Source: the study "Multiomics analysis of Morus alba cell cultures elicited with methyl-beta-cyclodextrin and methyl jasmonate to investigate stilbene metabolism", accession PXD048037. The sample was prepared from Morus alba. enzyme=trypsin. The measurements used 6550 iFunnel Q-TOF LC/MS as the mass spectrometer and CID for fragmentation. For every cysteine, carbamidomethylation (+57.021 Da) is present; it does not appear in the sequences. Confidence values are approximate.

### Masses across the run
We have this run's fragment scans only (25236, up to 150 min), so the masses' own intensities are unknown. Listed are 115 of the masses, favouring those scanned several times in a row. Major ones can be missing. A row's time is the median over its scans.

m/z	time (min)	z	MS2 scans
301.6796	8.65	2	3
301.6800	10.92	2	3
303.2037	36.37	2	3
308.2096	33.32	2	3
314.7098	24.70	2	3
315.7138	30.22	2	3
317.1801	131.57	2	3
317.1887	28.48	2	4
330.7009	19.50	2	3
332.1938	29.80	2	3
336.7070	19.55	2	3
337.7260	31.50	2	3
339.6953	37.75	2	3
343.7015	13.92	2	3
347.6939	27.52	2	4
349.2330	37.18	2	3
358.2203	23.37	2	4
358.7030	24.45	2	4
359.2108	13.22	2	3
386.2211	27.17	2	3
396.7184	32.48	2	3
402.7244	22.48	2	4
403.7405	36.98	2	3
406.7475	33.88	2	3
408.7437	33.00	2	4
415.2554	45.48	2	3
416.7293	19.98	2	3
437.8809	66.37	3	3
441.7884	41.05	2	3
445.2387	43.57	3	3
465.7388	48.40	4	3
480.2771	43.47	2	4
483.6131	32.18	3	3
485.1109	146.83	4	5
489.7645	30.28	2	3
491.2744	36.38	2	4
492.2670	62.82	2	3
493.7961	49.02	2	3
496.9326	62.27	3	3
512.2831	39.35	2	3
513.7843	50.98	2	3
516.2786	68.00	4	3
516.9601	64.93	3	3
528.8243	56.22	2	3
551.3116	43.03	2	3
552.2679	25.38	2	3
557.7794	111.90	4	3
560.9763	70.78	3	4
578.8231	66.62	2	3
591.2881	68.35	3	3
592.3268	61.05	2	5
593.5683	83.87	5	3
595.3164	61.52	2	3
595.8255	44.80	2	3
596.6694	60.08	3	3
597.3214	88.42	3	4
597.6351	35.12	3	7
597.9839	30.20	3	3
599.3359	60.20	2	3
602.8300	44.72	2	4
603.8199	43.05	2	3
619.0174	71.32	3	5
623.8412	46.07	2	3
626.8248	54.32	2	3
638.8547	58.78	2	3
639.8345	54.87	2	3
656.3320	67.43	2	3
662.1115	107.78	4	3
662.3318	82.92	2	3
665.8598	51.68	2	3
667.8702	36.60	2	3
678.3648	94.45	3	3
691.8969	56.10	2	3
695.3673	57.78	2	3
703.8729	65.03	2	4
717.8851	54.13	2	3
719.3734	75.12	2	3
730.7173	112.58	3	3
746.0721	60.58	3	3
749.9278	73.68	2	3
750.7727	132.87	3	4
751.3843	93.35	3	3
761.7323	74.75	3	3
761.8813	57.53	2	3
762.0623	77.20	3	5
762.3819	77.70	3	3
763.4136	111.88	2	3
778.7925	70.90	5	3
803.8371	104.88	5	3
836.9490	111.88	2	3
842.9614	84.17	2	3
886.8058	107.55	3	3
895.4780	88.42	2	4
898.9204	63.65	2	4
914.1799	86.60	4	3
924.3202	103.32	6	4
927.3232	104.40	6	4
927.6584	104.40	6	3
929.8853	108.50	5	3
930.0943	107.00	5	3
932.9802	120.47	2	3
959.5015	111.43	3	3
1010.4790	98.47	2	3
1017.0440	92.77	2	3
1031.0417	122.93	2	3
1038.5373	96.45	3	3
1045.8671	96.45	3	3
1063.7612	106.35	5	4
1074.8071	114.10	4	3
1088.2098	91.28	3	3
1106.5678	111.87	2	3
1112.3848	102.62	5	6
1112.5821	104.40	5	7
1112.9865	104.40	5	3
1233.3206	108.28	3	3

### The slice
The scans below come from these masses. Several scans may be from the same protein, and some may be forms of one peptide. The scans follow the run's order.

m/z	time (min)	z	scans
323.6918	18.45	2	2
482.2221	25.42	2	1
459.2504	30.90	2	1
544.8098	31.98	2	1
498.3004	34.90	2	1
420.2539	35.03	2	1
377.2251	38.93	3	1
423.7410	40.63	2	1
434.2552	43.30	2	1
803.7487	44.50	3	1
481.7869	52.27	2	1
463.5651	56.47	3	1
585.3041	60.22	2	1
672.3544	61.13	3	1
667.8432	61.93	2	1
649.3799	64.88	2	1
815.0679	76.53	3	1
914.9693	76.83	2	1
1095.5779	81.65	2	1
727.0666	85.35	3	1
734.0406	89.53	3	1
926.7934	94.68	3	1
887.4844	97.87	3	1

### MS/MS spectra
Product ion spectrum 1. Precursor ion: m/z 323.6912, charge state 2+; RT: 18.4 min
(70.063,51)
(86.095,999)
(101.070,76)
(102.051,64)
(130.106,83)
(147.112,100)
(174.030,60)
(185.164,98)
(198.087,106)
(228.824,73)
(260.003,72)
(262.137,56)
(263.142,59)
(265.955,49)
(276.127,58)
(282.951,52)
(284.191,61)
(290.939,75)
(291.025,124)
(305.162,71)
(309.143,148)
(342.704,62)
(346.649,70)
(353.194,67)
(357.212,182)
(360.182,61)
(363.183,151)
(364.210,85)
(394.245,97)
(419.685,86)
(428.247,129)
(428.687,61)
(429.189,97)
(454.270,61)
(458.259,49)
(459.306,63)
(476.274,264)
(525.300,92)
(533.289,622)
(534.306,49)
Ranking: no confident match

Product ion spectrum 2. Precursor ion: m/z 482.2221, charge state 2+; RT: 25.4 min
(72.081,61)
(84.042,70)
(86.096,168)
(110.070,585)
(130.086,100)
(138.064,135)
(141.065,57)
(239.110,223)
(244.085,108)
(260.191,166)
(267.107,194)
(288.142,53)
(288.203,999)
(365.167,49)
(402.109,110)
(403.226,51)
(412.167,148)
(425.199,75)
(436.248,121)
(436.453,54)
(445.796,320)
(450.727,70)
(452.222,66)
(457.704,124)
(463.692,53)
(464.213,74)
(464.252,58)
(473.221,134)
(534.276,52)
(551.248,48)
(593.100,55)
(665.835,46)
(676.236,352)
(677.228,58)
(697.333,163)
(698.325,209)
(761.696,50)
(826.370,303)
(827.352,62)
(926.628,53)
Ranking:
#1 HEYMDLR, 99%
From: Proteasome subunit beta (L484_022430, W9QSD8, Morus notabilis)
Peak labels:
immonium L/I	86.096
immonium H	110.070
a2	239.110
b2	267.107
y2	288.203
y3	403.226
b3-H2O	412.167
precursor-H2O^2	473.221
y4	534.276
b5	676.236
y5	697.333
y6	826.370

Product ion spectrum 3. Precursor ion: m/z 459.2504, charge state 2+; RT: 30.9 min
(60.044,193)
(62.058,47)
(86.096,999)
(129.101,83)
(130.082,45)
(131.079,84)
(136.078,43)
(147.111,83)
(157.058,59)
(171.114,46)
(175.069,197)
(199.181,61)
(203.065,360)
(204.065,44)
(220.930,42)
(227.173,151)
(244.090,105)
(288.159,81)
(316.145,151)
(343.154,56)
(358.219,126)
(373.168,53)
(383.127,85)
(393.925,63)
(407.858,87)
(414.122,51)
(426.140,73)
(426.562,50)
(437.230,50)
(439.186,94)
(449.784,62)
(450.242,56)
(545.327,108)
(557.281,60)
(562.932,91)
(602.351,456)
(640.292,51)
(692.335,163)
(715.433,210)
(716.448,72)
Ranking:
#1 SDIGGEVLK, 95%
From: Lipoyl-binding domain-containing protein (L484_012276, W9QJ96, Morus notabilis)
Peak labels:
a1	60.044
immonium L/I	86.096
y1-H2O	129.101
y1	147.111
IG internal	171.114
a2	175.069
b2	203.065
GGE internal	244.090
a3	288.159
b3	316.145
y7^2	358.219
b4	373.168
precursor-H2O^2	450.242
y5	545.327
y6	602.351
b7-H2O	640.292
y7	715.433

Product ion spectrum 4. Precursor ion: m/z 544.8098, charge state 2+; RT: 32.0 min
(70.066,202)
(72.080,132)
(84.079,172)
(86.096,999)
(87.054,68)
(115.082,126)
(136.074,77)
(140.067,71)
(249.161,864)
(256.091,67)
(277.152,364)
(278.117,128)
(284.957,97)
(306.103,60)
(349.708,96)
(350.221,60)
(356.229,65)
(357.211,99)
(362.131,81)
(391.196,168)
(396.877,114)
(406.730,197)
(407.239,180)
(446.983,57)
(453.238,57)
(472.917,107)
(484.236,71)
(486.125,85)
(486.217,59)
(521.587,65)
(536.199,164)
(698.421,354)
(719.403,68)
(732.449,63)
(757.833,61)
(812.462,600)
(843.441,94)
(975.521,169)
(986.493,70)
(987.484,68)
Ranking:
#1 IYNPQVQVK, 95%
From: inorganic diphosphatase (L484_010420, W9QRG5, Morus notabilis)
Peak labels:
immonium P	70.066
immonium V	72.080
immonium K-NH3	84.079
immonium L/I	86.096
immonium N	87.054
immonium Y	136.074
a2	249.161
b2	277.152
y6^2	349.708
y3-H2O	356.229
y3-NH3	357.211
b3	391.196
y7^2	406.730
y6	698.421
y7	812.462
b7	843.441
y8	975.521

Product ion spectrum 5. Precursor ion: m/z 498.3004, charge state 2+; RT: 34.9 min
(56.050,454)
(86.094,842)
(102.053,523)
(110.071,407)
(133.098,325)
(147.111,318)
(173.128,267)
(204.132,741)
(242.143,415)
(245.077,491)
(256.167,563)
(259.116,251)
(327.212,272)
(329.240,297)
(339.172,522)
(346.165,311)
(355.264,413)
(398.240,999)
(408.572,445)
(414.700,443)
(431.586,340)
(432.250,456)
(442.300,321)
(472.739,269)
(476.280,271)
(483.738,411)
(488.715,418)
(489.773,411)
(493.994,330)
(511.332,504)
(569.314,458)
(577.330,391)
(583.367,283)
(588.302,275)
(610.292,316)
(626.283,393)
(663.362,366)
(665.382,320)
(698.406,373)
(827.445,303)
Ranking:
#1 SLLLHSVAR, 60%
From: Uncharacterized protein (L484_005568, W9R3Q9, Morus notabilis), if the peptide is right
Peak labels:
immonium L/I	86.094
immonium H	110.071
a2	173.128
y3-H2O	327.212
y7^2	398.240
y4	432.250
y5	569.314
y6-NH3	665.382

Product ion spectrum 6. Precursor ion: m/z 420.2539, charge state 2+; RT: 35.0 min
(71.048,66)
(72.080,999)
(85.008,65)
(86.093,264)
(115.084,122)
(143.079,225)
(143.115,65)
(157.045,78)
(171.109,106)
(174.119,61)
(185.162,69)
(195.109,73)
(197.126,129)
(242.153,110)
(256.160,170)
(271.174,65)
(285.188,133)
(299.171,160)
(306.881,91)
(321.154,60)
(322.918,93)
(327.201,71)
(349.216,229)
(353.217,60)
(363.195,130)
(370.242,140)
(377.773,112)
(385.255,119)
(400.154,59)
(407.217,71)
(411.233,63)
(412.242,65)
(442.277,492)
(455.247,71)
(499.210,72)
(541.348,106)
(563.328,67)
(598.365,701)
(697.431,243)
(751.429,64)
Ranking:
#1 AAVGVGPLR, 90%
From: SCP domain-containing protein (L484_011731, W9RXA0, Morus notabilis)
Peak labels:
immonium V	72.080
b2	143.079
b3	242.153
y5^2	271.174
b4	299.171
AVGV internal	327.201
y7^2	349.216
y3	385.255
y4	442.277
y5	541.348
y6	598.365
y7	697.431

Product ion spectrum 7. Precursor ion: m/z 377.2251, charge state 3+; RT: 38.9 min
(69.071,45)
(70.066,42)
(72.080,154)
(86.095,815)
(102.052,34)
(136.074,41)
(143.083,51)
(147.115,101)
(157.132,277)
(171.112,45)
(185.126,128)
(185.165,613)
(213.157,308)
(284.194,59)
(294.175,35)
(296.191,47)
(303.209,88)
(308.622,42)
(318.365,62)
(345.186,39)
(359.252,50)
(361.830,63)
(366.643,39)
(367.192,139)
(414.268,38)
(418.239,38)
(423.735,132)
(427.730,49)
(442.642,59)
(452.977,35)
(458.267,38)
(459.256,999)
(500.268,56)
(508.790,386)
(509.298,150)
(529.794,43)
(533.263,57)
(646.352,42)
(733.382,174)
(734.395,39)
Ranking:
#1 IVAISLDDRK, 99%
From: inorganic diphosphatase (L484_010420, W9QRG5, Morus notabilis)
Peak labels:
immonium V	72.080
immonium L/I	86.095
y1	147.115
AI-CO internal	157.132
VA internal	171.112
AI internal	185.126
a2	185.165
b2	213.157
b3	284.194
y2	303.209
y6^2	367.192
y3	418.239
y7^2	423.735
y8^2	459.256
y9-NH3^2	500.268
y9^2	508.790
y4	533.263
y5	646.352
y6	733.382

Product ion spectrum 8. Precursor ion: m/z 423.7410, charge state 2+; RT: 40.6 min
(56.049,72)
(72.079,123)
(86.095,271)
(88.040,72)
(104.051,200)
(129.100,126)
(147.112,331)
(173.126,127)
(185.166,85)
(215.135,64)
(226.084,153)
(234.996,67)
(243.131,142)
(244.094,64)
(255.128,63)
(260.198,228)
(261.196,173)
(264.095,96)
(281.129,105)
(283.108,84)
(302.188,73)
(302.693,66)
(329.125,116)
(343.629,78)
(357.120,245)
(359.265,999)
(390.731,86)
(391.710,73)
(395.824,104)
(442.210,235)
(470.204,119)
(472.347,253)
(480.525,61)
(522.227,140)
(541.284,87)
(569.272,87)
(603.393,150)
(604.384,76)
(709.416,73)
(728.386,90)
Ranking:
#1 ENMIVLK, 99%
From: Glutamate decarboxylase (L484_007798, W9REF8, Morus notabilis)
Peak labels:
immonium V	72.079
immonium L/I	86.095
immonium M	104.051
y1	147.112
b2-H2O	226.084
b2	244.094
y2	260.198
b3-H2O	357.120
y3	359.265
b4-H2O	470.204
y4	472.347
b5-H2O	569.272
y5	603.393

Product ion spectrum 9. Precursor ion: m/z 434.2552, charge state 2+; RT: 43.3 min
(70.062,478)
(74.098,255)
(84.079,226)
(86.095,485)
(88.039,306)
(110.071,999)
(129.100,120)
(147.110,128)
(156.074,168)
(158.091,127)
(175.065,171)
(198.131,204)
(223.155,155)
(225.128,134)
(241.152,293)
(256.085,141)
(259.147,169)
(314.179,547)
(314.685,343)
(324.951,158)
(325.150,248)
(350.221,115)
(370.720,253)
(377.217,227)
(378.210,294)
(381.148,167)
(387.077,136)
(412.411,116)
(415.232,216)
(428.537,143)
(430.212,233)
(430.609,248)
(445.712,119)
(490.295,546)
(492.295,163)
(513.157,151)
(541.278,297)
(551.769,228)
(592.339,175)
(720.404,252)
Ranking:
#1 [+27.9949]-VLHITTR, 85%
From: 40S ribosomal protein S20-2 (L484_014113, W9RZK8, Morus notabilis)
Peak labels:
immonium L/I	86.095
immonium H	110.071
y1-NH3	158.091
b2	241.152
y5^2	314.179
y6^2	370.720
b3	378.210
y4	490.295
b5	592.339

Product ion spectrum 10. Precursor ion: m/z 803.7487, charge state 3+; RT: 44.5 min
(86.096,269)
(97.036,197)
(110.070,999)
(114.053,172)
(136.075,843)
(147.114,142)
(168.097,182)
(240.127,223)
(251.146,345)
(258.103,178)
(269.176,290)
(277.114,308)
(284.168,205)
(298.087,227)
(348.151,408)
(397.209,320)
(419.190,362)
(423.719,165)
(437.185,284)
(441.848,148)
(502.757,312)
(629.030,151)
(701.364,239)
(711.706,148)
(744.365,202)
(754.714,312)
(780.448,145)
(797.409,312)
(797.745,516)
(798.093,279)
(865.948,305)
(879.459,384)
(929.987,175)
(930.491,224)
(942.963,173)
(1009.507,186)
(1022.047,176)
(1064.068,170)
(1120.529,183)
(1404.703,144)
Ranking: not identified

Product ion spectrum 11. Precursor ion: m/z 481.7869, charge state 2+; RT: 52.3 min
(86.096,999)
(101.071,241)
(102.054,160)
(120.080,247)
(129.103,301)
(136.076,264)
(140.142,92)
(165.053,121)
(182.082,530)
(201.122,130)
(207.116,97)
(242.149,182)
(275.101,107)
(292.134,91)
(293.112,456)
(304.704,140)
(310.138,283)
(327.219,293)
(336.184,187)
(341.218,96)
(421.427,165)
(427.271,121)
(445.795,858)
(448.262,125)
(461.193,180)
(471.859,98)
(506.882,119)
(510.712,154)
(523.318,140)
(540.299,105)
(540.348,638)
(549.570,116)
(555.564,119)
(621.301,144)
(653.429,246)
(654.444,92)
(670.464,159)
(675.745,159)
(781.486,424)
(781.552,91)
Ranking:
#1 KALNLIQY, 95%
From: Hsp70-binding protein 1 (L484_009458, W9RWP5, Morus notabilis)
Peak labels:
immonium L/I	86.096
immonium Q	101.071
immonium Y	136.076
y1	182.082
IQ internal	242.149
y2-NH3	293.112
y2	310.138
b6^2	327.219
LNL internal	341.218
b4	427.271
b5-NH3	523.318
b5	540.348
b6	653.429
b7	781.486

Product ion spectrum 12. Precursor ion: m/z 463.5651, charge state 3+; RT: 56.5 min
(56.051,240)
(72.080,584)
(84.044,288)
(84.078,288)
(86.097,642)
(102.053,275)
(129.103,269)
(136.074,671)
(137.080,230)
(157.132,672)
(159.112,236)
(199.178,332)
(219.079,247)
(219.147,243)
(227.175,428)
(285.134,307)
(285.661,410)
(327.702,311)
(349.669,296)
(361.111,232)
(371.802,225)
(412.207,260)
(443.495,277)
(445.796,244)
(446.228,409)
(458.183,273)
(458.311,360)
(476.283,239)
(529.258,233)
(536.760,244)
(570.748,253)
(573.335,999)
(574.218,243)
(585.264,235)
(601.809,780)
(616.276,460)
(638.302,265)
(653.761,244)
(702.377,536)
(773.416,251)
Ranking:
#1 ALDMNAAEDAIVR, 90%
From: Thiamine thiazole synthase, chloroplastic (THI1, W9S2E9, Morus notabilis)
Peak labels:
immonium V	72.080
immonium E-H2O	84.044
immonium L/I	86.097
a2	157.132
y4	458.311
y10-NH3^2	536.760
y5	573.335
b6	616.276
y6	702.377
y7	773.416

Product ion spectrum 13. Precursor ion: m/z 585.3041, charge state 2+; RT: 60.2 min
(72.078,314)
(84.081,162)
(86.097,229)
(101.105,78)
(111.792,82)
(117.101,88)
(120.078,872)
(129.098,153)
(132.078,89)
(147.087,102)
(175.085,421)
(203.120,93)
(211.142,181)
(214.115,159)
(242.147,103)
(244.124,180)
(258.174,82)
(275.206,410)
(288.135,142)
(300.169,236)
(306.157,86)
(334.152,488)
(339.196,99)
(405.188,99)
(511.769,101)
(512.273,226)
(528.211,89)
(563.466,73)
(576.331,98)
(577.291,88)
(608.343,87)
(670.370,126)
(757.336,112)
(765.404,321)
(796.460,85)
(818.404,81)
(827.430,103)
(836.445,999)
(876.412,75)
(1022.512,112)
Ranking:
#1 FWADFIDKK, 98%
From: Glutathione S-transferase (L484_002960, W9RU43, Morus notabilis)
Peak labels:
immonium K-NH3	84.081
immonium L/I	86.097
immonium K	101.105
immonium F	120.078
y2	275.206
a2	306.157
b2	334.152
b3	405.188
y8^2	511.769
y6	765.404
y7	836.445
y8	1022.512

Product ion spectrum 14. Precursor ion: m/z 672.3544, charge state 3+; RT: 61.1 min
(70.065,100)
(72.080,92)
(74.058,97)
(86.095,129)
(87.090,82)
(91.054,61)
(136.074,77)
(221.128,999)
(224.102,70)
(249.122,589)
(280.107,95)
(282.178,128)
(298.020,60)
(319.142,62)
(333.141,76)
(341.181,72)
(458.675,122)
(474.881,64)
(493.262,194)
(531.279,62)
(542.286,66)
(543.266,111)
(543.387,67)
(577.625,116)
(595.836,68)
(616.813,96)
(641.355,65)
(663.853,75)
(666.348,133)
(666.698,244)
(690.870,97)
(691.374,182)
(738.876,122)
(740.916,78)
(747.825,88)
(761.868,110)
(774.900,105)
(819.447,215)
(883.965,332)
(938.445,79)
Ranking:
#1 TFEGTVVNADVHSDIAIVK, 90%
From: Putative protease Do-like 14 (L484_006670, W9RQ48, Morus notabilis)
Peak labels:
immonium V	72.080
immonium L/I	86.095
a2	221.128
b2	249.122
y5	543.387
precursor-H2O^3	666.348
y13^2	690.870
y16^2	819.447
y17^2	883.965

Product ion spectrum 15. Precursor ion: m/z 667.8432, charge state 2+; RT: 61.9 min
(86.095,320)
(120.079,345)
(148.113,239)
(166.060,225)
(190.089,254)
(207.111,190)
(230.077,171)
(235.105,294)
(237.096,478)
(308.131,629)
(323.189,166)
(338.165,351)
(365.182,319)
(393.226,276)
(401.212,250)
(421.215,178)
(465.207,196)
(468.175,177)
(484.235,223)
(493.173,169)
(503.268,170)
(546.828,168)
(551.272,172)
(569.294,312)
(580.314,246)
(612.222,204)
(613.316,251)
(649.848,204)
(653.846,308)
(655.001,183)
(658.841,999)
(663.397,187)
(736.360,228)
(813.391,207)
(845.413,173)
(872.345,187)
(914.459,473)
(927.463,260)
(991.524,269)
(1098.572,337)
Ranking:
#1 [+27.9949]-HAALFTSTIMSK, 85%
From: Thiamine thiazole synthase, chloroplastic (THI1, W9S2E9, Morus notabilis)
Peak labels:
immonium L/I	86.095
immonium F	120.079
b1	166.060
b2	237.096
b3	308.131
y3	365.182
b4	421.215
b10^2	551.272
precursor-H2O^2	658.841
y8	914.459
y10	1098.572

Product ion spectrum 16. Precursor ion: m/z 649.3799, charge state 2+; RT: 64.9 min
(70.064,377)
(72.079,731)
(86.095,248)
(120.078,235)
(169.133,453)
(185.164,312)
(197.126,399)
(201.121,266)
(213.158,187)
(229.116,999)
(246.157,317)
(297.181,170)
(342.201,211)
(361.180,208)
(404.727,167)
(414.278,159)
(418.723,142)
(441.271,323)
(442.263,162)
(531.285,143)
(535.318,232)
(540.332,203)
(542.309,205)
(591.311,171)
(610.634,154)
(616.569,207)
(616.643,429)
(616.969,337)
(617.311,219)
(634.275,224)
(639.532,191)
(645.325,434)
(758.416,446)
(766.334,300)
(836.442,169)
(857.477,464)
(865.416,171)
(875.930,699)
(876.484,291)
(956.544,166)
Ranking:
#1 VEIVVLNADGIR, 99%
From: Proteasome subunit beta (L484_022430, W9QSD8, Morus notabilis)
Peak labels:
immonium V	72.079
immonium L/I	86.095
IV-CO internal	185.164
a2	201.121
IV internal	213.158
b2	229.116
b3	342.201
b4	441.271
y5	531.285
y10^2	535.318
b5	540.332
y6	645.325
y7	758.416
y8	857.477
y9	956.544

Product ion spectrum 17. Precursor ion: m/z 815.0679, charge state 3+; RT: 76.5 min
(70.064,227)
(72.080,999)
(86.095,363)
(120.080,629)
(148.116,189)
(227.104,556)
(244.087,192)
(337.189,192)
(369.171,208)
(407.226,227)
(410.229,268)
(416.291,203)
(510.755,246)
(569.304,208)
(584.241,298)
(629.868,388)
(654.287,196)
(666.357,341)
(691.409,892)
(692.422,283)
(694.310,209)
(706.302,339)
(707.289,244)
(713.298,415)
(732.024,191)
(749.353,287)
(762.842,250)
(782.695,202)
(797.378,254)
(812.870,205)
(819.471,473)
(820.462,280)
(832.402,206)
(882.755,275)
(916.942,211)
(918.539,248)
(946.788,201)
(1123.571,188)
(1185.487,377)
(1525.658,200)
Ranking:
#1 VVGLHMCGEDSPEIVQGFAVAVK with an M+1 precursor, 65%
From: Glutathione reductase (GR, A0A6G8IUB2, Morus alba), if the peptide is right
Peak labels:
immonium P	70.064
immonium V	72.080
immonium L/I	86.095
immonium F	120.080
PE internal	227.104
y7	691.409
b13^2	706.302
b14^2	762.842
b7	797.378
y8	819.471
y9	918.539

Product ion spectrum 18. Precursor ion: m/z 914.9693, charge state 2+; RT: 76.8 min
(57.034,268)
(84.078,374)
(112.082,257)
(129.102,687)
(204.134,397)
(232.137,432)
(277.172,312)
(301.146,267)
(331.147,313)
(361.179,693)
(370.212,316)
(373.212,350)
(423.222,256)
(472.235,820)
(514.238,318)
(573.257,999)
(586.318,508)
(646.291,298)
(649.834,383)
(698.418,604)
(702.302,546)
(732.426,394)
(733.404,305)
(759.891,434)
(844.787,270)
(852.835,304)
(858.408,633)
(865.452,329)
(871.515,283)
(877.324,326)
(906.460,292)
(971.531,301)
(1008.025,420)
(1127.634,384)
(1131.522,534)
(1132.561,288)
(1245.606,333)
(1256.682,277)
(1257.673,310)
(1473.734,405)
Ranking:
#1 DLKDILSSVGVEPDEGR, 80%
From: 60S acidic ribosomal protein P2B (L484_009000, W9QTA2, Morus notabilis), if the peptide is right
Peak labels:
y2	232.137
y3	361.179
b4	472.235
y10-NH3^2	514.238
y5	573.257
b6	698.418
y6	702.302
y8	858.408
precursor-NH3^2	906.460
b9	971.531
b11	1127.634
y11	1131.522
b12	1256.682

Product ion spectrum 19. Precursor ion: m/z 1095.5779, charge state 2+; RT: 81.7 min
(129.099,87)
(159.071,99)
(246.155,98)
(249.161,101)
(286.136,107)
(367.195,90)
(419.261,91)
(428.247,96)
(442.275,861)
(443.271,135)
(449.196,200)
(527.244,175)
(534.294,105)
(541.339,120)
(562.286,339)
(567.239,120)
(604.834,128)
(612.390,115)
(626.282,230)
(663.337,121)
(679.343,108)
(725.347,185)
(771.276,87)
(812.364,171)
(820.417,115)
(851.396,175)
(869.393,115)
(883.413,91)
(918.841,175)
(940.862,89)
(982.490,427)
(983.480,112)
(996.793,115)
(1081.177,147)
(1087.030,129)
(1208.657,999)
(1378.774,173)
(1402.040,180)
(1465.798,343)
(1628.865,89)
Ranking:
#1 AVDYLYSGIPEAAEVAVPVAR, 99%
From: Ubiquitin receptor RAD23 (L484_004410, W9SKK2, Morus notabilis)
Peak labels:
y2	246.155
b3	286.136
y4	442.275
b4	449.196
YLYS internal	527.244
a5	534.294
y5	541.339
b5	562.286
y12^2	604.834
y6	612.390
b6	725.347
b8-H2O	851.396
b8	869.393
b9	982.490
y12	1208.657
y14	1378.774
y15	1465.798
y16	1628.865

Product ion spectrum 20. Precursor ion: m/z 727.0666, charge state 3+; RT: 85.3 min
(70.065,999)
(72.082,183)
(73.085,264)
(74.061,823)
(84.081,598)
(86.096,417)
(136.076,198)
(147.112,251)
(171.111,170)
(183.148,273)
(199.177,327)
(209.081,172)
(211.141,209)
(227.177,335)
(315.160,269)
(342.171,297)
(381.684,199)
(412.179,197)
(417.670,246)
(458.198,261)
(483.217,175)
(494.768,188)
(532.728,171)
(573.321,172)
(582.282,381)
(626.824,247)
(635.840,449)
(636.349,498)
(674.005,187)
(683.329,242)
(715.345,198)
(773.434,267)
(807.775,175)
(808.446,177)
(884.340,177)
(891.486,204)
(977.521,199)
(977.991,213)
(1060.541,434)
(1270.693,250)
Ranking:
#1 LLPAQDAVTPLSEADAIDLVK, 80%
From: Proteasome subunit beta (L484_022430, W9QSD8, Morus notabilis), if the peptide is right
Peak labels:
immonium P	70.065
immonium V	72.082
y1^2	74.061
immonium K-NH3	84.081
immonium L/I	86.096
y1	147.112
AV internal	171.111
LP-CO internal	183.148
a2	199.177
LP internal	211.141
b2	227.177
PAQD internal	412.179
PAQDA internal	483.217
PAQDAV internal	582.282
y12^2	635.840
y7	773.434
b8	808.446
b9-H2O	891.486
y10	1060.541
y12	1270.693

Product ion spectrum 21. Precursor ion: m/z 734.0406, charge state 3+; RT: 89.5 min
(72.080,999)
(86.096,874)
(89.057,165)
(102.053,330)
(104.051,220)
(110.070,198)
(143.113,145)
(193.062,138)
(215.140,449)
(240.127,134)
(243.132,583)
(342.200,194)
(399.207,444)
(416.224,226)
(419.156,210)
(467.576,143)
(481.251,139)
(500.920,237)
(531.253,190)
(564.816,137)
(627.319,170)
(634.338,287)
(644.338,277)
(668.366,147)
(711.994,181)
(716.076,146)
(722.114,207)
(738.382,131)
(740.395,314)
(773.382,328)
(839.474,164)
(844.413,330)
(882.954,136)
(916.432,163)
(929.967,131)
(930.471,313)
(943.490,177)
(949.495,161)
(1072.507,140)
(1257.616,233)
Ranking:
#1 EIVPGMIVTGMEVAEIDGSPR, 99%
From: Thiamine thiazole synthase, chloroplastic (THI1, W9S2E9, Morus notabilis)
Peak labels:
immonium V	72.080
immonium L/I	86.096
a1	102.053
immonium M	104.051
a2	215.140
b2	243.132
b3	342.200
PGMI internal	399.207
y4	416.224
TGME internal	419.156
y5	531.253
b6	627.319
y6	644.338
b7	740.395
y7	773.382
b8	839.474
y8	844.413
y18^2	929.967
y9	943.490
y10	1072.507
b12	1257.616

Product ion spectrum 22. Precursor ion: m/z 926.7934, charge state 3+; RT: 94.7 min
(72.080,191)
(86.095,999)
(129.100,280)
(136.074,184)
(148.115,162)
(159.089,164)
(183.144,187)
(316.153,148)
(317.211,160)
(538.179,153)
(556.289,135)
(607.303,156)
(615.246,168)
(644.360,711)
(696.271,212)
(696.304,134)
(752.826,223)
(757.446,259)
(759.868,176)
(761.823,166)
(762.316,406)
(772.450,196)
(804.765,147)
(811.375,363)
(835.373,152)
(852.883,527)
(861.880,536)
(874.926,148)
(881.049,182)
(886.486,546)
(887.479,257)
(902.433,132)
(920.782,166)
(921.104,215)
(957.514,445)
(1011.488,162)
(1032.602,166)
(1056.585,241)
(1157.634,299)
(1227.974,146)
Ranking:
#1 NDDEDAKEELYSLVTVAEIPTEGLK, 90%
From: 60S ribosomal protein L31 (L484_005476, W9QLF2, Morus notabilis)
Peak labels:
immonium V	72.080
immonium L/I	86.095
y1-H2O	129.100
immonium Y	136.074
y3	317.211
y6	644.360
b12-H2O^2	696.271
b13-H2O^2	752.826
y7	757.446
b13^2	761.823
b14^2	811.375
b15-H2O^2	852.883
b15^2	861.880
y8	886.486
b16-H2O^2	902.433
precursor-H2O^3	920.782
precursor-NH3^3	921.104
y9	957.514
y10	1056.585
y11	1157.634

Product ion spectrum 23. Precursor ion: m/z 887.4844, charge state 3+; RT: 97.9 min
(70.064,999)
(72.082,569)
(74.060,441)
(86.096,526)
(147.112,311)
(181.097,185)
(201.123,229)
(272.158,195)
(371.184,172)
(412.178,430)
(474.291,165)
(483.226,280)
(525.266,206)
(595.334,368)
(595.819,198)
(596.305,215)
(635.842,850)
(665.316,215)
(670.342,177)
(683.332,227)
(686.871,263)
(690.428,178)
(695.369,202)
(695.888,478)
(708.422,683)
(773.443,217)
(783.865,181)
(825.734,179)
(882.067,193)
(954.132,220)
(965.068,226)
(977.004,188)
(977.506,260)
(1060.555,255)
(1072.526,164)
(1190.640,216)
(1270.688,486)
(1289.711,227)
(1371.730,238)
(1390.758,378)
Ranking:
#1 SPSPLLLPAQDAVTPLSEADAIDLVK, 90%
From: Proteasome subunit beta (L484_022430, W9QSD8, Morus notabilis)
Peak labels:
immonium P	70.064
immonium V	72.082
y1^2	74.060
immonium L/I	86.096
y1	147.112
VT internal	201.123
AVT internal	272.158
y4	474.291
b6	595.334
y12^2	635.842
b7-H2O	690.428
b7	708.422
y7	773.443
y19^2	977.004
y19^2 isotope	977.506
y10	1060.555
b12	1190.640
y12	1270.688
b13	1289.711
y13	1371.730
b14	1390.758

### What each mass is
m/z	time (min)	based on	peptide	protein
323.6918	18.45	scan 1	unlabelled	-
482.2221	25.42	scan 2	HEYMDLR	Proteasome subunit beta (W9QSD8)
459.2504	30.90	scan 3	SDIGGEVLK	Lipoyl-binding domain-containing protein (W9QJ96)
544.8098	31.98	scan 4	IYNPQVQVK	inorganic diphosphatase (W9QRG5)
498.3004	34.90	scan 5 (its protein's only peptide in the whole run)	SLLLHSVAR (uncertain)	Uncharacterized protein (W9R3Q9), if the peptide is right (rests on one peptide)
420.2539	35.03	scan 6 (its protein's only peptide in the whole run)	AAVGVGPLR	SCP domain-containing protein (W9RXA0) (rests on one peptide)
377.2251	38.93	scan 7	IVAISLDDRK	inorganic diphosphatase (W9QRG5)
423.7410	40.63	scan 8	ENMIVLK	Glutamate decarboxylase (W9REF8)
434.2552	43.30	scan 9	[+27.9949]-VLHITTR	40S ribosomal protein S20-2 (W9RZK8)
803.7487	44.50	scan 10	unlabelled	-
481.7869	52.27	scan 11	KALNLIQY	Hsp70-binding protein 1 (W9RWP5)
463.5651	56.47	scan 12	ALDMNAAEDAIVR	THI1
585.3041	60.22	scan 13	FWADFIDKK	Glutathione S-transferase (W9RU43)
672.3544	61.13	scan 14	TFEGTVVNADVHSDIAIVK	Putative protease Do-like 14 (W9RQ48)
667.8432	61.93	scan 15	[+27.9949]-HAALFTSTIMSK	THI1
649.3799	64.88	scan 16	VEIVVLNADGIR	Proteasome subunit beta (W9QSD8)
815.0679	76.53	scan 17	VVGLHMCGEDSPEIVQGFAVAVK with an M+1 precursor (uncertain)	Glutathione reductase (A0A6G8IUB2), if the peptide is right
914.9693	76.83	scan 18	DLKDILSSVGVEPDEGR (uncertain)	60S acidic ribosomal protein P2B (W9QTA2), if the peptide is right
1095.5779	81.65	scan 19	AVDYLYSGIPEAAEVAVPVAR	Ubiquitin receptor RAD23 (W9SKK2)
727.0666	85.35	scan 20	LLPAQDAVTPLSEADAIDLVK (uncertain)	Proteasome subunit beta (W9QSD8), if the peptide is right
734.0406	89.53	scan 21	EIVPGMIVTGMEVAEIDGSPR	THI1
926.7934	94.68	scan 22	NDDEDAKEELYSLVTVAEIPTEGLK	60S ribosomal protein L31 (W9QLF2)
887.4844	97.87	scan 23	SPSPLLLPAQDAVTPLSEADAIDLVK	Proteasome subunit beta (W9QSD8)

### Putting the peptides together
- Scans 2, 16 and 23: 3 peptides of Proteasome subunit beta (L484_022430, W9QSD8, Morus notabilis). These scans cover residues 161-186 and 203-221 of its 223 residues. Scan 20 may belong here too.
- Scans 4 and 7: 2 peptides of inorganic diphosphatase (L484_010420, W9QRG5, Morus notabilis). These scans cover residues 53-61 and 206-215 of its 297 residues.
- Scans 12, 15 and 21: 3 peptides of Thiamine thiazole synthase, chloroplastic (THI1, W9S2E9, Morus notabilis). These scans cover residues 164-175, 262-274 and 278-298 of its 353 residues.